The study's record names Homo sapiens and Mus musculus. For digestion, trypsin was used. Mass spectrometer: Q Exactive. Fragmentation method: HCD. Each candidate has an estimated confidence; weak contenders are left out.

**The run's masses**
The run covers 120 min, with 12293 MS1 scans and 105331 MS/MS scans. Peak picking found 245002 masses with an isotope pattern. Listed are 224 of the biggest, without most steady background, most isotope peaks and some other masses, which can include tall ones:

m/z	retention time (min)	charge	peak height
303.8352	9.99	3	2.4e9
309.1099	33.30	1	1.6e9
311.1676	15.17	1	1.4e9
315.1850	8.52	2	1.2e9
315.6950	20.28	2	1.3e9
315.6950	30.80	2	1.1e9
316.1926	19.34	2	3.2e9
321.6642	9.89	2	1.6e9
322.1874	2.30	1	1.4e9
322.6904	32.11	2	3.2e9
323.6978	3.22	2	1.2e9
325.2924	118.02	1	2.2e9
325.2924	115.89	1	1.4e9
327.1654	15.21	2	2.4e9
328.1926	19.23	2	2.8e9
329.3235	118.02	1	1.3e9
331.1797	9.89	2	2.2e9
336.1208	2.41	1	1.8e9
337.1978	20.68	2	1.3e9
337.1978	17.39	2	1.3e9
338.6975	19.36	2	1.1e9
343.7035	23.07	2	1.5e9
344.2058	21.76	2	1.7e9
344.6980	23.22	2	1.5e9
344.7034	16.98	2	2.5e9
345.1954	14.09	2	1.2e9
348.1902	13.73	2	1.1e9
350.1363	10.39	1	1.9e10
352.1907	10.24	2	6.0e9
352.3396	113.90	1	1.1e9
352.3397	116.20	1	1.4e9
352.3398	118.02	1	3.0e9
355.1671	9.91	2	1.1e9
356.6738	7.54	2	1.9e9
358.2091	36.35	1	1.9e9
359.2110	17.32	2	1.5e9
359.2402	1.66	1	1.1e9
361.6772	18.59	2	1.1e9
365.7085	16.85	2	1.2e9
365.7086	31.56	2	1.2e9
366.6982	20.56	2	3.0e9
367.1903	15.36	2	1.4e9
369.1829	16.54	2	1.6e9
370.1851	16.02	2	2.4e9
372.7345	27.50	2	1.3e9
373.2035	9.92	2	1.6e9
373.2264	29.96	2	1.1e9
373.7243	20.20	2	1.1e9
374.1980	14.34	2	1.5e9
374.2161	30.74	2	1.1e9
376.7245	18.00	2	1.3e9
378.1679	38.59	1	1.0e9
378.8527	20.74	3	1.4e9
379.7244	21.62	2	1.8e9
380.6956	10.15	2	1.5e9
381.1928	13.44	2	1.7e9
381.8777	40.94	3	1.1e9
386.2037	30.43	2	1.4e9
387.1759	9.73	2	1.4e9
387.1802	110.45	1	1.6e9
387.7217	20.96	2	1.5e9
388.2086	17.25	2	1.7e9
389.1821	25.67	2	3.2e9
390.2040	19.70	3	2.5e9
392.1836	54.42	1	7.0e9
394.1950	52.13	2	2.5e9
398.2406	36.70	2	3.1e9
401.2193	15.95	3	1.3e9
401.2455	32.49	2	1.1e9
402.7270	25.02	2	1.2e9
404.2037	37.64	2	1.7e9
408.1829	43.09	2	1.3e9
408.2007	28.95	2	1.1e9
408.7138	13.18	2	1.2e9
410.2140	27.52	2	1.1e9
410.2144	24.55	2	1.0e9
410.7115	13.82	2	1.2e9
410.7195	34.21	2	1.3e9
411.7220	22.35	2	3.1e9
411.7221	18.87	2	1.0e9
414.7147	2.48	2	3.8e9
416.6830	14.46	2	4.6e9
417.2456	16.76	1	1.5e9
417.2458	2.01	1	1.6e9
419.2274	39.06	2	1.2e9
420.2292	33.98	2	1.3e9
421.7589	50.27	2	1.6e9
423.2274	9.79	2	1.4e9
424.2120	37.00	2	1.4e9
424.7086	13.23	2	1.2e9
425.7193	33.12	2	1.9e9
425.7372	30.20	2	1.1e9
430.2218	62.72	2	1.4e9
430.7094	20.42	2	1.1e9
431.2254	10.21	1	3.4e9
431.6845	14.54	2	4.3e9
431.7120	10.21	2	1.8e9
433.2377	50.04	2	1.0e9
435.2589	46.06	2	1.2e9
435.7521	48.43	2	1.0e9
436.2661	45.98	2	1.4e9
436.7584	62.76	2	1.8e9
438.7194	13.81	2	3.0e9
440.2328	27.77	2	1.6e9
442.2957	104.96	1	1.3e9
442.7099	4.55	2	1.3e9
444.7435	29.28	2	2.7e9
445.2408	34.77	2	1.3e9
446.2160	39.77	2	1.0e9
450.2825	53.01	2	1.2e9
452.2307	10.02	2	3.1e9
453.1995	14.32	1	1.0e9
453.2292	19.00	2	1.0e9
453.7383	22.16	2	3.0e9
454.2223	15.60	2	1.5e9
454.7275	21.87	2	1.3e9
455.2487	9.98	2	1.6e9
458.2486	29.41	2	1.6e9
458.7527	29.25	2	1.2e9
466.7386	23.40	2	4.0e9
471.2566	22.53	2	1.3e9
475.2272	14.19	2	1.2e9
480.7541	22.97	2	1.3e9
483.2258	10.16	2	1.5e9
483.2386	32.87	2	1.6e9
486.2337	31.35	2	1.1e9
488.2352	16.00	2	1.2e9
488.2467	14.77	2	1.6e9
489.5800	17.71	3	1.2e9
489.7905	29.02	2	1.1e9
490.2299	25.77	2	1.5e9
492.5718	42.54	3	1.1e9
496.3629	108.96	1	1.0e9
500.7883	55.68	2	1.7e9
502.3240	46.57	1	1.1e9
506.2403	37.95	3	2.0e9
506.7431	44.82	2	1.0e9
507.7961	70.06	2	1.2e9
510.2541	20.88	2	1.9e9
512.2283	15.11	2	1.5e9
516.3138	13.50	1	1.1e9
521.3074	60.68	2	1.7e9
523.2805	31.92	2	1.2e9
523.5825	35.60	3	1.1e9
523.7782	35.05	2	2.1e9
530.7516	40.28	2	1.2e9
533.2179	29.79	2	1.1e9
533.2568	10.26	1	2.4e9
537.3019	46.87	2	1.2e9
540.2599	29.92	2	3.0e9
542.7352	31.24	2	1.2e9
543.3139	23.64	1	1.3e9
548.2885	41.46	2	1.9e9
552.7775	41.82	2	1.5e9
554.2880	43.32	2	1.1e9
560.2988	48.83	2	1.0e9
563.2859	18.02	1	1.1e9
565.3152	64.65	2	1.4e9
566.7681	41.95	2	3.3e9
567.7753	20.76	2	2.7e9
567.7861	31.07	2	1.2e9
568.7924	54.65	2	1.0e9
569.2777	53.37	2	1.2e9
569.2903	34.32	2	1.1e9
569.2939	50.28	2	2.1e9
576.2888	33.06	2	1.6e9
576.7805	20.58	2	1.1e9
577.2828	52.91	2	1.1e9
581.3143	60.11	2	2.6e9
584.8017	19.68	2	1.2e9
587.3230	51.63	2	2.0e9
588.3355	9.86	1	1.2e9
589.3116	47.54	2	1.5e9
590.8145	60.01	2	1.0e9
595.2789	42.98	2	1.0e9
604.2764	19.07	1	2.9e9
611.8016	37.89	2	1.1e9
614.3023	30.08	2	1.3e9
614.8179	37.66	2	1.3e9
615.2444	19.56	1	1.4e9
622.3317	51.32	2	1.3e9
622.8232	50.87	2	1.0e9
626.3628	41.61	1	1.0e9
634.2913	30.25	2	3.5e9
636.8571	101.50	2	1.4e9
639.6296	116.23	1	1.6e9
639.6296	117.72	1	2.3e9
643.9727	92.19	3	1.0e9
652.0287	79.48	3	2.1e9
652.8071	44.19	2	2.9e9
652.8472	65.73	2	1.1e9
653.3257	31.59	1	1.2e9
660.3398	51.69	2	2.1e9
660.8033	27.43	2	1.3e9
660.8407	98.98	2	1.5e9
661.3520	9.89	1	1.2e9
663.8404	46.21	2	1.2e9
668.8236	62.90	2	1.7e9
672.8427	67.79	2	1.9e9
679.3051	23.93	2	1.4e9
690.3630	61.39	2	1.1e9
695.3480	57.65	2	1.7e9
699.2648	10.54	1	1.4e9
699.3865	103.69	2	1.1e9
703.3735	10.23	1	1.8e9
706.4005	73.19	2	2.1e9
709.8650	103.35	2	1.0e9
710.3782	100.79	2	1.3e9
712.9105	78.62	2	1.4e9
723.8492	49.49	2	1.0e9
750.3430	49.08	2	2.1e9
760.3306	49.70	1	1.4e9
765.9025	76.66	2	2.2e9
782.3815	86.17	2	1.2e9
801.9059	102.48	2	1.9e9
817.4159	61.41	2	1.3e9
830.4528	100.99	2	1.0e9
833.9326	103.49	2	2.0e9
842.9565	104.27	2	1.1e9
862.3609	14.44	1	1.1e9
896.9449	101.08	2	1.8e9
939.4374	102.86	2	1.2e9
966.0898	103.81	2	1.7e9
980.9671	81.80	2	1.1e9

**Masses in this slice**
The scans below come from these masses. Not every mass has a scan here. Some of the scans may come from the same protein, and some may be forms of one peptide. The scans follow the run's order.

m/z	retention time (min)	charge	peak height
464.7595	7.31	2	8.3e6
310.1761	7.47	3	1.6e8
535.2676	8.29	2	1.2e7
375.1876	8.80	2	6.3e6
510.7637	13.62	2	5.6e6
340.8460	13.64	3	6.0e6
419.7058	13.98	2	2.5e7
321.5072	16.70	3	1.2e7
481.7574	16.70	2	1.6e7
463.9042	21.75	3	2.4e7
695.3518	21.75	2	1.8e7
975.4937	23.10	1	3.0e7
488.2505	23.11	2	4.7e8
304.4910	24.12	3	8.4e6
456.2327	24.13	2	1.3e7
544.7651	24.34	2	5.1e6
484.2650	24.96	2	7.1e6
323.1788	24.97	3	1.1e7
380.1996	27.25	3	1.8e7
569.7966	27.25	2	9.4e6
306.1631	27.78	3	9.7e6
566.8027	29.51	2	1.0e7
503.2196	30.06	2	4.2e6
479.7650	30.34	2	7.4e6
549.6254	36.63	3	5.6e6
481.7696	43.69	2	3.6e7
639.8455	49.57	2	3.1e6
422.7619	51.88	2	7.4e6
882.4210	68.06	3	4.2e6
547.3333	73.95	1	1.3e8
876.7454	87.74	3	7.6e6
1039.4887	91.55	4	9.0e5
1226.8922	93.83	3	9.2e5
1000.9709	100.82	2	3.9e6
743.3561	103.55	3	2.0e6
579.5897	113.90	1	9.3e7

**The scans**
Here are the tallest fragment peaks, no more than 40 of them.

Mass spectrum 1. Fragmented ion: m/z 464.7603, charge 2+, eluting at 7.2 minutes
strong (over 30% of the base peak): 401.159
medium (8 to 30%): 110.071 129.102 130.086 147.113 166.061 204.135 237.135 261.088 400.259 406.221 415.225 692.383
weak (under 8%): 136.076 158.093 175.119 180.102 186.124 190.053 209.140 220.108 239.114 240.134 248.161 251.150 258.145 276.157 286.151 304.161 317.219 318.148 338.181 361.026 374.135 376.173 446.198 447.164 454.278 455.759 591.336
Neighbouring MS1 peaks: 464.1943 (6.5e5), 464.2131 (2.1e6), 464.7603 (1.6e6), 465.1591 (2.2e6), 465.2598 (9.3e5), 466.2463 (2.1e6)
Matches:
- VHTHHLGK (very strong)
Explained peaks: y1+ at 147.113 | y2+ at 204.135 | y3+ at 317.219 | y4+ at 454.278 | y5+ at 591.336 | y6+ at 692.383 | y7++ at 415.225 | b2+ at 237.135 | b3+ at 338.181 | y1-H2O+ at 129.102 | y1-NH3+ at 130.086 | y2-H2O+ at 186.124 | y7-H2O++ at 406.221 | a2+ at 209.140 | precursor-H2O++ at 455.759 | internal HTH at 376.173 | imm(H) at 110.071

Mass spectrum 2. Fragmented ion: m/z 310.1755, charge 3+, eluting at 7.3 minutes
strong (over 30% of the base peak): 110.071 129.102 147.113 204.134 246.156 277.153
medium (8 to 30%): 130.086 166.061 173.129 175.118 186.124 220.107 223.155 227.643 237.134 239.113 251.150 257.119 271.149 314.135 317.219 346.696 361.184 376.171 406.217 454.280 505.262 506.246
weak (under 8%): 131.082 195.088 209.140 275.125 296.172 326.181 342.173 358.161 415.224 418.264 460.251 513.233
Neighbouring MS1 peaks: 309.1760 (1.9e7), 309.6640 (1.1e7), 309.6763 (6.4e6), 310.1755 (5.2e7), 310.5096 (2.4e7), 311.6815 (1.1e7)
The same neutral mass as scan 1, in a different charge state and at about the same time. The peaks in common include scan 1's b2+, y1+, y2+, y3+, y4+ and y7++.
Matches:
- VHTHHLGK (very strong)
Explained peaks: y1+ at 147.113 | y2+ at 204.134 | y3+ at 317.219 | y4+ at 454.280 | y4++ at 227.643 | y5++ at 296.172 | y6++ at 346.696 | y7++ at 415.224 | y7+++ at 277.153 | b2+ at 237.134 | y1-H2O+ at 129.102 | y1-NH3+ at 130.086 | y2-H2O+ at 186.124 | y7-H2O++ at 406.217 | a2+ at 209.140 | internal HL-CO at 223.155 | internal HT at 239.113 | internal HL at 251.150 | internal HH at 275.125 | internal HTH-H2O at 358.161 | internal HTH at 376.171 | internal HTHH at 513.233 | imm(H) at 110.071

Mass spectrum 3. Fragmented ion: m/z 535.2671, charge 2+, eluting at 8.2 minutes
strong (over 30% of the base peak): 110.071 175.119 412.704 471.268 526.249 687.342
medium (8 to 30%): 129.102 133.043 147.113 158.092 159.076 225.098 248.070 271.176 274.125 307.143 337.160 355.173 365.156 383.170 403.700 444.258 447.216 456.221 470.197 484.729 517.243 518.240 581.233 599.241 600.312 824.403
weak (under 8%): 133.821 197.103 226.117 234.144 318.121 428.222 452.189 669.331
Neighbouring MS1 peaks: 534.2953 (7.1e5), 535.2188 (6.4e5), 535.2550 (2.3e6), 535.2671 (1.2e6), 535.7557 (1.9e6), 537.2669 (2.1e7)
Matches: unassigned
Seems to contain ions of: TGSHSEPQAR (2+, m/z 535.25): b2+ at 159.076 | y1+ at 175.119 | b4+ at 383.170 | b5+ at 470.197 | y4+ at 471.268 | b6+ at 599.241 | y5+ at 600.312 | y6+ at 687.342 | y7+ at 824.403

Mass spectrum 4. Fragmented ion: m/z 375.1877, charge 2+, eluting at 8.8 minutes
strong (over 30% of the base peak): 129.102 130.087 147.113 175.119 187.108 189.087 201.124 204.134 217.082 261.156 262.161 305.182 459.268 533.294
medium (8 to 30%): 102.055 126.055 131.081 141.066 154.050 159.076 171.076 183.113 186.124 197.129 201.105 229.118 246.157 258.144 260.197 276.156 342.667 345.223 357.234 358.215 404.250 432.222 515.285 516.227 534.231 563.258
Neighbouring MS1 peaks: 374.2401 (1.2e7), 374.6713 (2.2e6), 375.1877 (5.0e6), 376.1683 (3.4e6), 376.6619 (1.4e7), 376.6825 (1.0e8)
Matches:
- SEEVTGK (very strong)
Explained peaks: y1+ at 147.113 | y2+ at 204.134 | y3+ at 305.182 | y4+ at 404.250 | y5+ at 533.294 | b2+ at 217.082 | y1-H2O+ at 129.102 | y1-NH3+ at 130.087 | y2-H2O+ at 186.124 | y2-NH3+ at 187.108 | y5-H2O+ at 515.285 | y5-H2O++ at 258.144 | a2+ at 189.087 | internal TG-CO at 131.081 | internal TG-H2O at 141.066 | internal TG at 159.076 | internal VT-H2O at 183.113 | internal VT at 201.124 | internal EV at 229.118 | imm(E) at 102.055

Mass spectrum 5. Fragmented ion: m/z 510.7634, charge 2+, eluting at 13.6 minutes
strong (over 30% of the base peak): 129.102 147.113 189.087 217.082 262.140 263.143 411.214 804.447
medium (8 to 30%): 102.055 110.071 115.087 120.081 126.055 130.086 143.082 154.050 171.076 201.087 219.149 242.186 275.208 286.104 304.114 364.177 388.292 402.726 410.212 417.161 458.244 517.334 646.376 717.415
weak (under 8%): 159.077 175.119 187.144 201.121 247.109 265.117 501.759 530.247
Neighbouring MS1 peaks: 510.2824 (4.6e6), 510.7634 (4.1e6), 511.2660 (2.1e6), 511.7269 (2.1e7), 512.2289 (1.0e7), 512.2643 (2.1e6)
Matches:
- SESAEELKK (very strong)
Explained peaks: y1+ at 147.113 | y2+ at 275.208 | y3+ at 388.292 | y4+ at 517.334 | y5+ at 646.376 | y6+ at 717.415 | y7+ at 804.447 | y7++ at 402.726 | b2+ at 217.082 | b3+ at 304.114 | y1-H2O+ at 129.102 | y1-NH3+ at 130.086 | y8-H2O++ at 458.244 | b3-H2O+ at 286.104 | a2+ at 189.087 | precursor-H2O++ at 501.759 | internal SA at 159.077 | internal AE at 201.087 | internal LK at 242.186 | internal ESAE at 417.161 | imm(E) at 102.055

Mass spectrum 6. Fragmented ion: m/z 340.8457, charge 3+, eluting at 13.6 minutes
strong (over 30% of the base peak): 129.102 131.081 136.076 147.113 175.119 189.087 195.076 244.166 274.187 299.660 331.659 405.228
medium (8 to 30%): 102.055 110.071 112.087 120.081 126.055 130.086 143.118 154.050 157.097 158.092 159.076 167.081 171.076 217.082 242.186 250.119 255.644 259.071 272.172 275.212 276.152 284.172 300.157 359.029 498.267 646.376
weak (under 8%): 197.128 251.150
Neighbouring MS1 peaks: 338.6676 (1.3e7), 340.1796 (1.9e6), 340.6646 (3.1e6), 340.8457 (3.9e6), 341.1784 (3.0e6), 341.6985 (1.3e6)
The same neutral mass as scan 5, at another charge and at about the same time. The peaks in common include scan 5's b2+, y1+, y2+ and y5+.
Matches:
- SESAEELKK (strong)
Explained peaks: y1+ at 147.113 | y2+ at 275.212 | y5+ at 646.376 | b2+ at 217.082 | y1-H2O+ at 129.102 | y1-NH3+ at 130.086 | a2+ at 189.087 | imm(E) at 102.055

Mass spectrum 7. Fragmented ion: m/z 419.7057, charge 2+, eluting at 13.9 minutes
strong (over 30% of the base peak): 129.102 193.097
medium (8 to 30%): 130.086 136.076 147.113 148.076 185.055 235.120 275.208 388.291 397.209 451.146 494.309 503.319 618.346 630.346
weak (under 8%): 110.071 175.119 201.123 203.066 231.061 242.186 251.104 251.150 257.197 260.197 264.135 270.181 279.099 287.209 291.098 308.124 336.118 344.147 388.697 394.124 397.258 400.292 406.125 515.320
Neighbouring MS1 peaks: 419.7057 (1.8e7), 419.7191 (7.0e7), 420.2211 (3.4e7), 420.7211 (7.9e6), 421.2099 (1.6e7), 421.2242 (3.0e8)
Matches:
- DDNPHLK (strong)
Explained peaks: y1+ at 147.113 | y2+ at 260.197 | y3+ at 397.258 | y4+ at 494.309 | b2+ at 231.061 | y1-H2O+ at 129.102 | y1-NH3+ at 130.086 | y2-H2O+ at 242.186 | a2+ at 203.066 | imm(H) at 110.071

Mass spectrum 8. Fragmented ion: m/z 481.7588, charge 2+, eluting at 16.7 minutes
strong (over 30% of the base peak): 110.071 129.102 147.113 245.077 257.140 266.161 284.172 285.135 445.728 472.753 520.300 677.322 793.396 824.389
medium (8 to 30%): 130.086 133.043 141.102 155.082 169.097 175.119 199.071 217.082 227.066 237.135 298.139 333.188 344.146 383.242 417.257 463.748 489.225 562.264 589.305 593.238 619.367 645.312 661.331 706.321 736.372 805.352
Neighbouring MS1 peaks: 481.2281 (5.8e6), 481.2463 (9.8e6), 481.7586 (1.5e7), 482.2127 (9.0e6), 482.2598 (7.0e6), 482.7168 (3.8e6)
Matches:
- EDVVHVHK (very strong)
Explained peaks: y1+ at 147.113 | y2+ at 284.172 | y3+ at 383.242 | y4+ at 520.300 | y5+ at 619.367 | b2+ at 245.077 | b3+ at 344.146 | y1-H2O+ at 129.102 | y1-NH3+ at 130.086 | y2-H2O+ at 266.161 | b2-H2O+ at 227.066 | b5-H2O+ at 562.264 | b6-H2O+ at 661.331 | a2+ at 217.082 | precursor-H2O++ at 472.753 | internal VH at 237.135 | imm(H) at 110.071

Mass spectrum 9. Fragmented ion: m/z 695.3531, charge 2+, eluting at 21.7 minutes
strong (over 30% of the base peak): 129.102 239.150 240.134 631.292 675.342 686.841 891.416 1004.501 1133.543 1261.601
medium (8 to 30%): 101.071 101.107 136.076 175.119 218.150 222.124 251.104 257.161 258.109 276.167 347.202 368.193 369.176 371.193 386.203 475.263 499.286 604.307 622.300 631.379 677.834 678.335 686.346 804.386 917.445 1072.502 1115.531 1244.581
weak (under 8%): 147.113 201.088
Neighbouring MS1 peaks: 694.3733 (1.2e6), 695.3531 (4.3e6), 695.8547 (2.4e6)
Matches:
- KQELSEAEQATR (very strong)
Explained peaks: y1+ at 175.119 | y2+ at 276.167 | y3+ at 347.202 | y4+ at 475.263 | y5+ at 604.307 | y6+ at 675.342 | y7+ at 804.386 | y8+ at 891.416 | y9+ at 1004.501 | y10+ at 1133.543 | y11+ at 1261.601 | b2+ at 257.161 | b3+ at 386.203 | b4+ at 499.286 | y10-H2O+ at 1115.531 | y11-NH3+ at 1244.581 | y11-H2O++ at 622.300 | b2-H2O+ at 239.150 | b2-NH3+ at 240.134 | b3-H2O+ at 368.193 | b3-NH3+ at 369.176 | a1+ at 101.107 | precursor-H2O++ at 686.346 | precursor-NH3++ at 686.841 | internal EA at 201.088 | internal QE at 258.109 | internal QEL at 371.193 | imm(Q) at 101.071

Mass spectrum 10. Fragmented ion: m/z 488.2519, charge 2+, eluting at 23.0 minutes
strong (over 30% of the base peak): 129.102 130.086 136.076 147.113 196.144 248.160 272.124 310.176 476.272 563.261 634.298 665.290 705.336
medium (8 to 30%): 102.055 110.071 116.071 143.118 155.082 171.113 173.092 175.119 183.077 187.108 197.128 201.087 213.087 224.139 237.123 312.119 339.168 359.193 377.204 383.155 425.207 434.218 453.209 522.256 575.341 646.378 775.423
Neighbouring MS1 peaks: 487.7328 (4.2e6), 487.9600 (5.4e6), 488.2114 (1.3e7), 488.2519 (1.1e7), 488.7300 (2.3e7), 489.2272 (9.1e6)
Matches:
- EAEAVVETK (very strong)
Explained peaks: y1+ at 147.113 | y2+ at 248.160 | y3+ at 377.204 | y4+ at 476.272 | y5+ at 575.341 | y6+ at 646.378 | y7+ at 775.423 | b2+ at 201.087 | y1-H2O+ at 129.102 | y1-NH3+ at 130.086 | y3-H2O+ at 359.193 | b2-H2O+ at 183.077 | b3-H2O+ at 312.119 | b4-H2O+ at 383.155 | a1+ at 102.055 | a2+ at 173.092
Likely also present: GDVAAEC(cam)VR (2+, m/z 488.73): y1+ at 175.119 | b3+ at 272.124 | y3+ at 434.218 | y4+ at 563.261 | y5+ at 634.298 | y6+ at 705.336

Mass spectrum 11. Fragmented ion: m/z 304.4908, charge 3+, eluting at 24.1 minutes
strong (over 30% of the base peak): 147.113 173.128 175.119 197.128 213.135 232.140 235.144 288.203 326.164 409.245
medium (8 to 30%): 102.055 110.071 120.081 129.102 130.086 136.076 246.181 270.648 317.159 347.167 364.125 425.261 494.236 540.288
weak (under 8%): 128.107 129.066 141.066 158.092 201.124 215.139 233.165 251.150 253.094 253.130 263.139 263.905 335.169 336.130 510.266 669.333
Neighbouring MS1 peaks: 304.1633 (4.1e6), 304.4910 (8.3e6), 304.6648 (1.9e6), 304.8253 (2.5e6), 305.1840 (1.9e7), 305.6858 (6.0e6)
Matches:
- ELEDHIR (very strong)
Explained peaks: y1+ at 175.119 | y2+ at 288.203 | y3+ at 425.261 | y3++ at 213.135 | y4+ at 540.288 | y4++ at 270.648 | y5+ at 669.333 | y5++ at 335.169 | y1-NH3+ at 158.092 | y5-H2O++ at 326.164 | a1+ at 102.055 | a2+ at 215.139 | imm(H) at 110.071

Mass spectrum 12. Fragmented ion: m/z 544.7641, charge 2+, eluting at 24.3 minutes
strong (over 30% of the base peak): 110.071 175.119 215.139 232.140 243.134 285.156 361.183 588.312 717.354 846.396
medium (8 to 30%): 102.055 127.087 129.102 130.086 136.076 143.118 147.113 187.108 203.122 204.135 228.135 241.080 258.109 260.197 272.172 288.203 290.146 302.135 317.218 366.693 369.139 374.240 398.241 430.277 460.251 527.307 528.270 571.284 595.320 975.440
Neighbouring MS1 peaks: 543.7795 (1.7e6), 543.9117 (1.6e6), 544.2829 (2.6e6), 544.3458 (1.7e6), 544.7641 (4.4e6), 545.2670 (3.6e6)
Matches:
- LEEENEGLR (very strong)
Explained peaks: y1+ at 175.119 | y2+ at 288.203 | y5+ at 588.312 | y6+ at 717.354 | y7+ at 846.396 | y8+ at 975.440 | b2+ at 243.134 | y5-NH3+ at 571.284 | a2+ at 215.139 | imm(E) at 102.055

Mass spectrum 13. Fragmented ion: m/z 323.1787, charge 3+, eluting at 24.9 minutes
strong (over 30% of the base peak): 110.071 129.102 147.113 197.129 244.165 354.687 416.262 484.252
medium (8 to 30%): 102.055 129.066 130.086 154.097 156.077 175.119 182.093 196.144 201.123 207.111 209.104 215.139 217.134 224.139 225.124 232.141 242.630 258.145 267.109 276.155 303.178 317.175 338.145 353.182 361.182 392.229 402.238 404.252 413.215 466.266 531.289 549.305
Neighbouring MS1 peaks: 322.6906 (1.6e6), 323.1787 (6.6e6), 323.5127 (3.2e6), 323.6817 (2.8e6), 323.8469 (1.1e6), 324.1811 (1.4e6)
Matches:
- QLEIAHEK (very strong)
Explained peaks: y1+ at 147.113 | y2+ at 276.155 | y3+ at 413.215 | y3++ at 207.111 | y4+ at 484.252 | y4++ at 242.630 | y1-H2O+ at 129.102 | y1-NH3+ at 130.086 | y2-H2O+ at 258.145 | y6-H2O++ at 354.687 | b2-H2O+ at 224.139 | b2-NH3+ at 225.124 | b3-H2O+ at 353.182 | b4-H2O+ at 466.266 | precursor-H2O+++ at 317.175 | internal AHE at 338.145 | imm(E) at 102.055 | imm(H) at 110.071

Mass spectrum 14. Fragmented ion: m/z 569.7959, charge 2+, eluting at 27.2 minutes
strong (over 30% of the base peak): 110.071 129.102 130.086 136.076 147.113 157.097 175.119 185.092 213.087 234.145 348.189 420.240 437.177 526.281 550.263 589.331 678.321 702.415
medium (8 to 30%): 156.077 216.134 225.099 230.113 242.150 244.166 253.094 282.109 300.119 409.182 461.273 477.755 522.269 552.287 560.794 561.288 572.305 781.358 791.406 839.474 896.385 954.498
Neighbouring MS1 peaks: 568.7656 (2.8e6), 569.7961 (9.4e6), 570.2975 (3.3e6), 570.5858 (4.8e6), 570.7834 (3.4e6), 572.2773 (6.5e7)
Matches:
- SPDHIQLNSK (very strong)
Explained peaks: y1+ at 147.113 | y2+ at 234.145 | y3+ at 348.189 | y4+ at 461.273 | y5+ at 589.331 | y6+ at 702.415 | y7+ at 839.474 | y7++ at 420.240 | y8+ at 954.498 | y8++ at 477.755 | y9++ at 526.281 | b2+ at 185.092 | b3+ at 300.119 | b4+ at 437.177 | b5+ at 550.263 | b6+ at 678.321 | b7+ at 791.406 | y1-H2O+ at 129.102 | y1-NH3+ at 130.086 | y2-H2O+ at 216.134 | y5-NH3+ at 572.305 | b3-H2O+ at 282.109 | a2+ at 157.097 | a4+ at 409.182 | a5+ at 522.269 | precursor-H2O++ at 560.794 | precursor-NH3++ at 561.288 | internal PD at 213.087 | internal DH-CO at 225.099 | internal IQ at 242.150 | internal DH at 253.094 | imm(H) at 110.071

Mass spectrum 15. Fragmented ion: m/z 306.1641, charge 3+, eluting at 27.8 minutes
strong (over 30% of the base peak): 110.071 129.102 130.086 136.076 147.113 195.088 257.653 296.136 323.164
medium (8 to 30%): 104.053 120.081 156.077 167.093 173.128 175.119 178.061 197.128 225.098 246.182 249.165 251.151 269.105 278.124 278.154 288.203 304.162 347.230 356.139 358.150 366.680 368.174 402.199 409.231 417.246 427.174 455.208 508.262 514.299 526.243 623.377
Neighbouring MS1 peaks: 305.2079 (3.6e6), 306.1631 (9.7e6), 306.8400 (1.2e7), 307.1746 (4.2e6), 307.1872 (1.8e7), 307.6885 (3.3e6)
Matches:
- LASHMVMK (very strong)
Explained peaks: y1+ at 147.113 | y2+ at 278.154 | y4+ at 508.262 | y5++ at 323.164 | y6++ at 366.680 | y7++ at 402.199 | y1-H2O+ at 129.102 | y1-NH3+ at 130.086 | internal ASH-H2O at 278.124 | internal ASH at 296.136 | internal SHM at 356.139 | internal HMV at 368.174 | internal ASHM at 427.174 | internal SHMV at 455.208 | imm(M) at 104.053 | imm(H) at 110.071

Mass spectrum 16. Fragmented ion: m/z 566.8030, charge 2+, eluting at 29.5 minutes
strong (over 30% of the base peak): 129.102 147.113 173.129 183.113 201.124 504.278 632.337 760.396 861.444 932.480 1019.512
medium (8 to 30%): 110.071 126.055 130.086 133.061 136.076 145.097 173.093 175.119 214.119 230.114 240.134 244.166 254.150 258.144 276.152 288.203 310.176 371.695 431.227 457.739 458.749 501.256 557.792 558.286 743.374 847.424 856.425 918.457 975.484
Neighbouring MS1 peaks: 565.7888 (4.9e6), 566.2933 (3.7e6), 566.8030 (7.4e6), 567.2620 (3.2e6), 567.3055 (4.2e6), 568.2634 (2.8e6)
Matches:
- LSATQQSELR (very strong)
Explained peaks: y1+ at 175.119 | y2+ at 288.203 | y4+ at 504.278 | y5+ at 632.337 | y6+ at 760.396 | y7+ at 861.444 | y7++ at 431.227 | y8+ at 932.480 | y9+ at 1019.512 | b2+ at 201.124 | y6-NH3+ at 743.374 | y6-H2O++ at 371.695 | y8-H2O++ at 457.739 | y9-H2O++ at 501.256 | b2-H2O+ at 183.113 | b3-H2O+ at 254.150 | a2+ at 173.129 | a3+ at 244.166 | precursor-H2O++ at 557.792 | precursor-NH3++ at 558.286 | internal AT-CO at 145.097 | internal AT at 173.093 | internal TQ at 230.114

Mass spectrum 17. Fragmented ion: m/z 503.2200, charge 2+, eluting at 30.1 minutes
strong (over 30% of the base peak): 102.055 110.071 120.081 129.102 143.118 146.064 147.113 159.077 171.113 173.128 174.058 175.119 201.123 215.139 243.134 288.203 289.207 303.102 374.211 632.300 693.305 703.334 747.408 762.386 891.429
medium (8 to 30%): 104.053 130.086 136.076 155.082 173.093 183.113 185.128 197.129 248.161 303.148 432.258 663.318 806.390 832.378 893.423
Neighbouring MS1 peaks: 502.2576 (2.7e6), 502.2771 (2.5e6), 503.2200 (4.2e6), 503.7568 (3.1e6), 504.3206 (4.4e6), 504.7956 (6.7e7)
Matches:
- (ac)-MEAEEAQR (very strong)
Explained peaks: y1+ at 175.119 | y3+ at 374.211 | y5+ at 632.300 | y6+ at 703.334 | y7+ at 832.378 | b1+ at 174.058 | b2+ at 303.102 | a1+ at 146.064 | imm(E) at 102.055 | imm(M) at 104.053

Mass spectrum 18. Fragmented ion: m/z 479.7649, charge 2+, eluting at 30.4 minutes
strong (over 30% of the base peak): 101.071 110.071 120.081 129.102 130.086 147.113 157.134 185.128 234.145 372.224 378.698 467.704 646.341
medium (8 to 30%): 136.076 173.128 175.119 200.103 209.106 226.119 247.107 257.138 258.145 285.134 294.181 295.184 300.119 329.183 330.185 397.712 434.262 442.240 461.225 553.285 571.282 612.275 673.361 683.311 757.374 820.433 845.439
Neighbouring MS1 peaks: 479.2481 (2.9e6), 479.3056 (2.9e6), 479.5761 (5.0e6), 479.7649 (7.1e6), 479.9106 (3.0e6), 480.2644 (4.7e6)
Matches:
- LAQPDSLSK (very strong)
Explained peaks: y1+ at 147.113 | y2+ at 234.145 | y4+ at 434.262 | y6+ at 646.341 | y8+ at 845.439 | b2+ at 185.128 | y1-H2O+ at 129.102 | y1-NH3+ at 130.086 | y7-NH3+ at 757.374 | y7-H2O++ at 378.698 | a2+ at 157.134 | internal PDS at 300.119 | imm(Q) at 101.071

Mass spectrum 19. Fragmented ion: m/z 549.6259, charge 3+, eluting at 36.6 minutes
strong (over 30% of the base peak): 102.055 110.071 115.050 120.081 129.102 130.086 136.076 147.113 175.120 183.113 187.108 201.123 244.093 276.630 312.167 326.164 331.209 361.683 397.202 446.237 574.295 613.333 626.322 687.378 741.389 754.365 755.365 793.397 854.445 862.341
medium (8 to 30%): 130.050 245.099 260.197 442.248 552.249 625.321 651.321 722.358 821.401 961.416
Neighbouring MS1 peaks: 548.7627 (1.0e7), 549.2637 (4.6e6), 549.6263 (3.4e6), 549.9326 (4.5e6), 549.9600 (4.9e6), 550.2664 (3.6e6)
Matches:
- HREEVAALQSHIEK (very strong)
Explained peaks: y1+ at 147.113 | y5+ at 613.333 | y6+ at 741.389 | b4+ at 552.249 | b4++ at 276.630 | b5+ at 651.321 | b5++ at 326.164 | b6+ at 722.358 | b6++ at 361.683 | b7+ at 793.397 | b7++ at 397.202 | y1-H2O+ at 129.102 | y1-NH3+ at 130.086 | imm(E) at 102.055 | imm(H) at 110.071

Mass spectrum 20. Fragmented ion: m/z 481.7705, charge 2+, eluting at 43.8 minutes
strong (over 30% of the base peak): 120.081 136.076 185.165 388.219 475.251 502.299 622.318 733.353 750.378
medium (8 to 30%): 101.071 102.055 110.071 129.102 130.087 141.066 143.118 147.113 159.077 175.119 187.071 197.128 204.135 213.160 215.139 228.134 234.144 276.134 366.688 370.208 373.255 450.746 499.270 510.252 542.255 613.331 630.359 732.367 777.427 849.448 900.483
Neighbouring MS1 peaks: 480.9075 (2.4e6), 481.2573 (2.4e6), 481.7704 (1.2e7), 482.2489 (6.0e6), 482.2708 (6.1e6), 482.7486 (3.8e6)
Matches:
- IVQFSPSGK (very strong)
Explained peaks: y1+ at 147.113 | y2+ at 204.135 | y4+ at 388.219 | y5+ at 475.251 | y6+ at 622.318 | y7+ at 750.378 | y8+ at 849.448 | b2+ at 213.160 | y1-H2O+ at 129.102 | y1-NH3+ at 130.087 | y4-H2O+ at 370.208 | y7-H2O+ at 732.367 | y7-NH3+ at 733.353 | y7-H2O++ at 366.688 | a2+ at 185.165 | internal VQ at 228.134 | internal QF at 276.134 | imm(Q) at 101.071 | imm(F) at 120.081

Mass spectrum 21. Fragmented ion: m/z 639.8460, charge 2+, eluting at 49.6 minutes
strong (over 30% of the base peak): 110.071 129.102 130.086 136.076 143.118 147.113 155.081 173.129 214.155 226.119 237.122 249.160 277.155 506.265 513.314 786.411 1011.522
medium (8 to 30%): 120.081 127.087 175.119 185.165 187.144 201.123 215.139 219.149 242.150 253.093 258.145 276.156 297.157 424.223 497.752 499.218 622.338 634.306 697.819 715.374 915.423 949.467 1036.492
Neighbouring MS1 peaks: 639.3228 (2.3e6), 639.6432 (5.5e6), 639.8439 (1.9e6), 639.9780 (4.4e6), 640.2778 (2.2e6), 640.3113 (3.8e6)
Matches:
- GPLPQASDPAVAR (very strong)
Explained peaks: y1+ at 175.119 | y5+ at 513.314 | y7+ at 715.374 | y8+ at 786.411 | y10+ at 1011.522 | y10++ at 506.265 | b2+ at 155.081 | y10-NH3++ at 497.752 | a2+ at 127.087 | internal AVA at 242.150 | internal PQA at 297.157 | internal PQASD at 499.218

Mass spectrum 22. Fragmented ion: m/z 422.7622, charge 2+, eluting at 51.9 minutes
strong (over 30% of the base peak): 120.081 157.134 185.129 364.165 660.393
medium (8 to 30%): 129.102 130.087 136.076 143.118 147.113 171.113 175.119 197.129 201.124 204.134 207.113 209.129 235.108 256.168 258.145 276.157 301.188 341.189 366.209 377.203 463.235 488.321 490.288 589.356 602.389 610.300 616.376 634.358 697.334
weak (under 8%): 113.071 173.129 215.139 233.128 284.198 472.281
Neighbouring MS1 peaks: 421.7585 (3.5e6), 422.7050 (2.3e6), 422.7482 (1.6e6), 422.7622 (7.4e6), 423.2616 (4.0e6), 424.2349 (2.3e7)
Matches:
- ALAVLTEK (very strong)
Explained peaks: y1+ at 147.113 | y2+ at 276.157 | y3+ at 377.203 | y4+ at 490.288 | y5+ at 589.356 | y6+ at 660.393 | b2+ at 185.129 | b3+ at 256.168 | y1-H2O+ at 129.102 | y1-NH3+ at 130.087 | y2-H2O+ at 258.145 | y4-H2O+ at 472.281 | a2+ at 157.134 | internal AV-CO at 143.118 | internal AV at 171.113 | internal LT-H2O at 197.129 | internal LT at 215.139 | internal LAV at 284.198

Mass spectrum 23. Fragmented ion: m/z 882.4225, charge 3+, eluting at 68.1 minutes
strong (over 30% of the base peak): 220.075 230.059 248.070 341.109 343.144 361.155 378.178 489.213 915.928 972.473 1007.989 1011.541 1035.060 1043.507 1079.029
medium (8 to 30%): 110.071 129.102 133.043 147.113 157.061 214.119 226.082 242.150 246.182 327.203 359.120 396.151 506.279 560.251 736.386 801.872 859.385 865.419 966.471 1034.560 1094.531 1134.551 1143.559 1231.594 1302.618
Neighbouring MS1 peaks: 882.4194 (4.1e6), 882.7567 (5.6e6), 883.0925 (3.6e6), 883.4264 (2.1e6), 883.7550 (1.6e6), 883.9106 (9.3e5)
Matches:
- C(cam)SLQAAAILDANDAHQTETSSSQVK (very strong)
Explained peaks: y1+ at 147.113 | y2+ at 246.182 | y7+ at 736.386 | y8+ at 865.419 | y9+ at 966.471 | y10+ at 1094.531 | y11+ at 1231.594 | y12+ at 1302.618 | y15++ at 801.872 | y16++ at 859.385 | y17++ at 915.928 | y18++ at 972.473 | y19++ at 1007.989 | y21++ at 1079.029 | b2+ at 248.070 | b3+ at 361.155 | b4+ at 489.213 | b5+ at 560.251 | y1-H2O+ at 129.102 | y22-NH3++ at 1134.551 | b2-H2O+ at 230.059 | b3-H2O+ at 343.144 | a1+ at 133.043 | a2+ at 220.075 | internal AAA at 214.119 | internal LQ at 242.150 | internal AAAI at 327.203 | imm(H) at 110.071

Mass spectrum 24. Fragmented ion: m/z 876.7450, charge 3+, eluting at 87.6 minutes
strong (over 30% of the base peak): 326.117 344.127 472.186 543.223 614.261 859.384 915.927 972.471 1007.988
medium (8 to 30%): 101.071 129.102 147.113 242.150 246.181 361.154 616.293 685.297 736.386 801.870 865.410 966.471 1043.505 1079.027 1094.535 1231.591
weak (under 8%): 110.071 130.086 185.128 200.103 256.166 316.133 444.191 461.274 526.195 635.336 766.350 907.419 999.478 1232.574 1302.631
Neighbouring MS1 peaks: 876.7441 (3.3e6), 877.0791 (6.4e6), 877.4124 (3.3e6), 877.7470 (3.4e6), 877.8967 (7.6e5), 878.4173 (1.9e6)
Compared with scan 23, the neutral mass is about 17.03 Da lighter. Recurring here: that scan's y11+, y12+, y15++, y16++, y17++, y18++, y19++ and y21++. Shifted by that mass: that scan's b3+ to 344.127, b4+ to 472.186, b5+ to 543.223.
Matches:
- C(pyrocam)SLQAAAILDANDAHQTETSSSQVK (moderate)
Explained peaks: y1+ at 147.113 | y2+ at 246.181 | y4+ at 461.274 | y6+ at 635.336 | y7+ at 736.386 | y9+ at 966.471 | y10+ at 1094.535 | y11+ at 1231.591 | y11++ at 616.293 | y12+ at 1302.631 | y14++ at 766.350 | y15++ at 801.870 | y16++ at 859.384 | y17++ at 915.927 | y18++ at 972.471 | y19++ at 1007.988 | y20++ at 1043.505 | y21++ at 1079.027 | b3+ at 344.127 | b4+ at 472.186 | b5+ at 543.223 | b6+ at 614.261 | b7+ at 685.297 | y1-H2O+ at 129.102 | y1-NH3+ at 130.086 | y17-NH3++ at 907.419 | y19-NH3++ at 999.478 | b3-H2O+ at 326.117 | b5-NH3+ at 526.195 | a3+ at 316.133 | a4+ at 444.191 | internal AI at 185.128 | internal QA at 200.103 | internal LQ at 242.150 | internal AAI at 256.166 | imm(Q) at 101.071 | imm(H) at 110.071

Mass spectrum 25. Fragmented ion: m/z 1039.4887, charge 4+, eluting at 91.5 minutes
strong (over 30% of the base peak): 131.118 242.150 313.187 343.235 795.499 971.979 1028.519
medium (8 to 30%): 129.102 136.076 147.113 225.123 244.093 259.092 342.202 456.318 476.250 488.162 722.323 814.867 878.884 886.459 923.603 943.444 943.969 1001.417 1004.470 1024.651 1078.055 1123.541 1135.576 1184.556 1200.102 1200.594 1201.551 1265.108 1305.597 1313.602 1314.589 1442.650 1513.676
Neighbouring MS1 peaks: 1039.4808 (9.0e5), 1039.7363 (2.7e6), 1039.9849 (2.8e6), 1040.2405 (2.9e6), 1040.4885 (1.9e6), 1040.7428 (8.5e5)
Matches:
- LQAYLEEHAEEEANEEDVLGDETEEEETKPIELPVK (very strong)
Explained peaks: y1+ at 147.113 | y3+ at 343.235 | y4+ at 456.318 | y7+ at 795.499 | y8+ at 923.603 | y9+ at 1024.651 | y17++ at 971.979 | y18++ at 1028.519 | y19++ at 1078.055 | y20++ at 1135.576 | y21++ at 1200.102 | b2+ at 242.150 | b3+ at 313.187 | b4+ at 476.250 | b10+ at 1184.556 | b11+ at 1313.602 | b12+ at 1442.650 | b13+ at 1513.676 | b15++ at 878.884 | y1-H2O+ at 129.102 | b2-NH3+ at 225.123 | internal NE at 244.093 | internal EE at 259.092 | internal NEED at 488.162 | imm(Y) at 136.076 | y21++ 13C at 1200.594

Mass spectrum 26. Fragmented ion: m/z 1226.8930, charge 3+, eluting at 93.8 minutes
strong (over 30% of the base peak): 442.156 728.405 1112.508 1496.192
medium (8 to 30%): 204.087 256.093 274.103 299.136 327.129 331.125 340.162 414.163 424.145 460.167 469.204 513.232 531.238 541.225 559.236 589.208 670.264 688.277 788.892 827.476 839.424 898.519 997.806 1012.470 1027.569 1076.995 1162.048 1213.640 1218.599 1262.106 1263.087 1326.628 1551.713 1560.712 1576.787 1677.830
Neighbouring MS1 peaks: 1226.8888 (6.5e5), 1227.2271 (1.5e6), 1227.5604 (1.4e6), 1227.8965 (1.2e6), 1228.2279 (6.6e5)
Matches:
- EGSADVEPNQESLVAEAC(cam)DTPEHWEAVPQSLAGR (very strong)
Explained peaks: y7+ at 728.405 | y8+ at 827.476 | y9+ at 898.519 | y10+ at 1027.569 | y11+ at 1213.640 | y14+ at 1576.787 | y14++ at 788.892 | y15+ at 1677.830 | y15++ at 839.424 | y18++ at 1012.470 | y19++ at 1076.995 | y20++ at 1112.508 | y21++ at 1162.048 | y22++ at 1218.599 | y23++ at 1262.106 | y24++ at 1326.628 | y27++ at 1496.192 | y28++ at 1560.712 | b3+ at 274.103 | b5+ at 460.167 | b6+ at 559.236 | b7+ at 688.277 | y28-H2O++ at 1551.713 | b3-H2O+ at 256.093 | b4-H2O+ at 327.129 | b5-H2O+ at 442.156 | b6-H2O+ at 541.225 | b7-H2O+ at 670.264 | a6+ at 531.238 | internal GSAD at 331.125 | internal PNQ at 340.162 | internal EPNQ at 469.204

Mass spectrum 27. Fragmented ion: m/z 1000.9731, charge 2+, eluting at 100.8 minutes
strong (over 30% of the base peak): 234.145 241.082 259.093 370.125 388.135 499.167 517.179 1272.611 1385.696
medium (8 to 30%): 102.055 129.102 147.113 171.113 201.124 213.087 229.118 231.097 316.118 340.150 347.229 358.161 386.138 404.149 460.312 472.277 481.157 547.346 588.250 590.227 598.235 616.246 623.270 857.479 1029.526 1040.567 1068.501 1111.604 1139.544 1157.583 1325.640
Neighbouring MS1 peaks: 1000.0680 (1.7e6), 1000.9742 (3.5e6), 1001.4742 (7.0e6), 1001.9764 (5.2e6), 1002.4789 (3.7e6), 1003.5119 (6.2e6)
Matches:
- EEEEVLDQGDFYSLLSK (very strong)
Explained peaks: y1+ at 147.113 | y2+ at 234.145 | y3+ at 347.229 | y4+ at 460.312 | y5+ at 547.346 | y7+ at 857.479 | y9+ at 1029.526 | y10+ at 1157.583 | y11+ at 1272.611 | y12+ at 1385.696 | b2+ at 259.093 | b3+ at 388.135 | b4+ at 517.179 | b5+ at 616.246 | y1-H2O+ at 129.102 | b2-H2O+ at 241.082 | b3-H2O+ at 370.125 | b4-H2O+ at 499.167 | b5-H2O+ at 598.235 | a1+ at 102.055 | a2+ at 231.097 | a5+ at 588.250 | internal SL at 201.124 | internal EV at 229.118 | internal EEV-H2O at 340.150 | internal EEV at 358.161

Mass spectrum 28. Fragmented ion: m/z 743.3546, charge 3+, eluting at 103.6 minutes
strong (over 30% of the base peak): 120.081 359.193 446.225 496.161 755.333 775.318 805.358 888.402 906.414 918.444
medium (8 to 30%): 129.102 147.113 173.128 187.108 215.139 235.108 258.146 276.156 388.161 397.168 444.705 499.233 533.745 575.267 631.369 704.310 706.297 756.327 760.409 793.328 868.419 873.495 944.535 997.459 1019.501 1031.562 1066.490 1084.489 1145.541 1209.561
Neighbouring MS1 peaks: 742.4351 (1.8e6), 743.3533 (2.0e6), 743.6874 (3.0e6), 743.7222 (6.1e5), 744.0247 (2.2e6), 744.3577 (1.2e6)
Matches:
- C(pyrocam)SHQPISLLGSFLTEESPDK (moderate)
Explained peaks: y1+ at 147.113 | y3+ at 359.193 | y4+ at 446.225 | y5+ at 575.267 | y6+ at 704.310 | y7+ at 805.358 | y8+ at 918.444 | y11+ at 1209.561 | b4+ at 496.161 | b6+ at 706.297 | b7+ at 793.328 | b7++ at 397.168 | b8+ at 906.414 | b9+ at 1019.501 | y1-H2O+ at 129.102 | b7-H2O+ at 775.318 | b7-H2O++ at 388.161 | b8-H2O+ at 888.402 | b8-H2O++ at 444.705 | b11-H2O+ at 1145.541 | internal LT at 215.139 | internal SF at 235.108 | internal LGS at 258.146 | imm(F) at 120.081

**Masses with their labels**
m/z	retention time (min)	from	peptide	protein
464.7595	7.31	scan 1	VHTHHLGK	PAM
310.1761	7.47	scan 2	VHTHHLGK	PAM
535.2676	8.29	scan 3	not assigned	-
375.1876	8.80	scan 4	SEEVTGK	ARHGEF5 (or a close relative)
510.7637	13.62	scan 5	SESAEELKK	APOL2
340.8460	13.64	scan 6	SESAEELKK	APOL2
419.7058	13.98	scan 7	DDNPHLK	GRPEL1
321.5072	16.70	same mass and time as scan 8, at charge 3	EDVVHVHK	PAM
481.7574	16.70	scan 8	EDVVHVHK	PAM
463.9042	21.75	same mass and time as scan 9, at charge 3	KQELSEAEQATR	C3
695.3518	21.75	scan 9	KQELSEAEQATR	C3
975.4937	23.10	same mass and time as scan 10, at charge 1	EAEAVVETK	PAM
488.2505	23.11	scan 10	EAEAVVETK	PAM
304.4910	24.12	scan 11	ELEDHIR	APOL2
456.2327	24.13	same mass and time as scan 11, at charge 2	ELEDHIR	APOL2
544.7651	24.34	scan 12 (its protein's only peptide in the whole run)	LEEENEGLR	Mtcl2 (rests on one peptide)
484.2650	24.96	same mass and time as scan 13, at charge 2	QLEIAHEK	LRPAP1
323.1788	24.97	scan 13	QLEIAHEK	LRPAP1
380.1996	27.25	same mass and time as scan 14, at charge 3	SPDHIQLNSK	RAB43
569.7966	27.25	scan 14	SPDHIQLNSK	RAB43
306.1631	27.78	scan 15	LASHMVMK	APOL2
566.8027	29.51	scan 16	LSATQQSELR	ARHGEF5 (or a close relative)
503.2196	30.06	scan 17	(ac)-MEAEEAQR	ARHGEF5
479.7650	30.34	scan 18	LAQPDSLSK	MIF4GD
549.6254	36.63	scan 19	HREEVAALQSHIEK	GCC1
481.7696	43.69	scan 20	IVQFSPSGK	PAM
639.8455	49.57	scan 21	GPLPQASDPAVAR	ARHGEF5
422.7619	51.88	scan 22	ALAVLTEK	GCC1
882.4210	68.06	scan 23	C(cam)SLQAAAILDANDAHQTETSSSQVK	SRP68
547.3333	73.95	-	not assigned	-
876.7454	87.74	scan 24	C(pyrocam)SLQAAAILDANDAHQTETSSSQVK (uncertain)	SRP68, if the peptide is right
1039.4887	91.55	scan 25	LQAYLEEHAEEEANEEDVLGDETEEEETKPIELPVK	SARNP
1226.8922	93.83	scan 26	EGSADVEPNQESLVAEAC(cam)DTPEHWEAVPQSLAGR	ARHGEF5 (or a close relative)
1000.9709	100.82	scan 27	EEEEVLDQGDFYSLLSK	PAM
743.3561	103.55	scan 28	C(pyrocam)SHQPISLLGSFLTEESPDK (uncertain)	ARHGEF5 (or a close relative), if the peptide is right
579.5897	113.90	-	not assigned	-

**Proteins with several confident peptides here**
- Scans 1, 2, 8, 10, 20 and 27: 5 peptides of Peptidyl-glycine alpha-amidating monooxygenase (PAM, P19021). These scans cover residues 236-243, 380-396, 402-409, 656-664 and 829-837 of its 973 residues.
- Scans 4, 16, 17, 21 and 26: 5 peptides of Rho guanine nucleotide exchange factor 5 (ARHGEF5, Q12774). These scans cover residues 1-8, 56-65, 81-114, 352-358 and 774-786 of its 1597 residues. 3 of the peptides could also come from a close relative. Scan 28 may belong here too.
- Scans 5, 6, 11 and 15: 3 peptides of Apolipoprotein L2 (APOL2, Q9BQE5). These scans cover residues 59-66, 91-97 and 304-312 of its 337 residues.
- Scans 19 and 22: 2 peptides of GRIP and coiled-coil domain-containing protein 1 (GCC1, Q96CN9). These scans cover residues 592-599 and 695-708 of its 775 residues.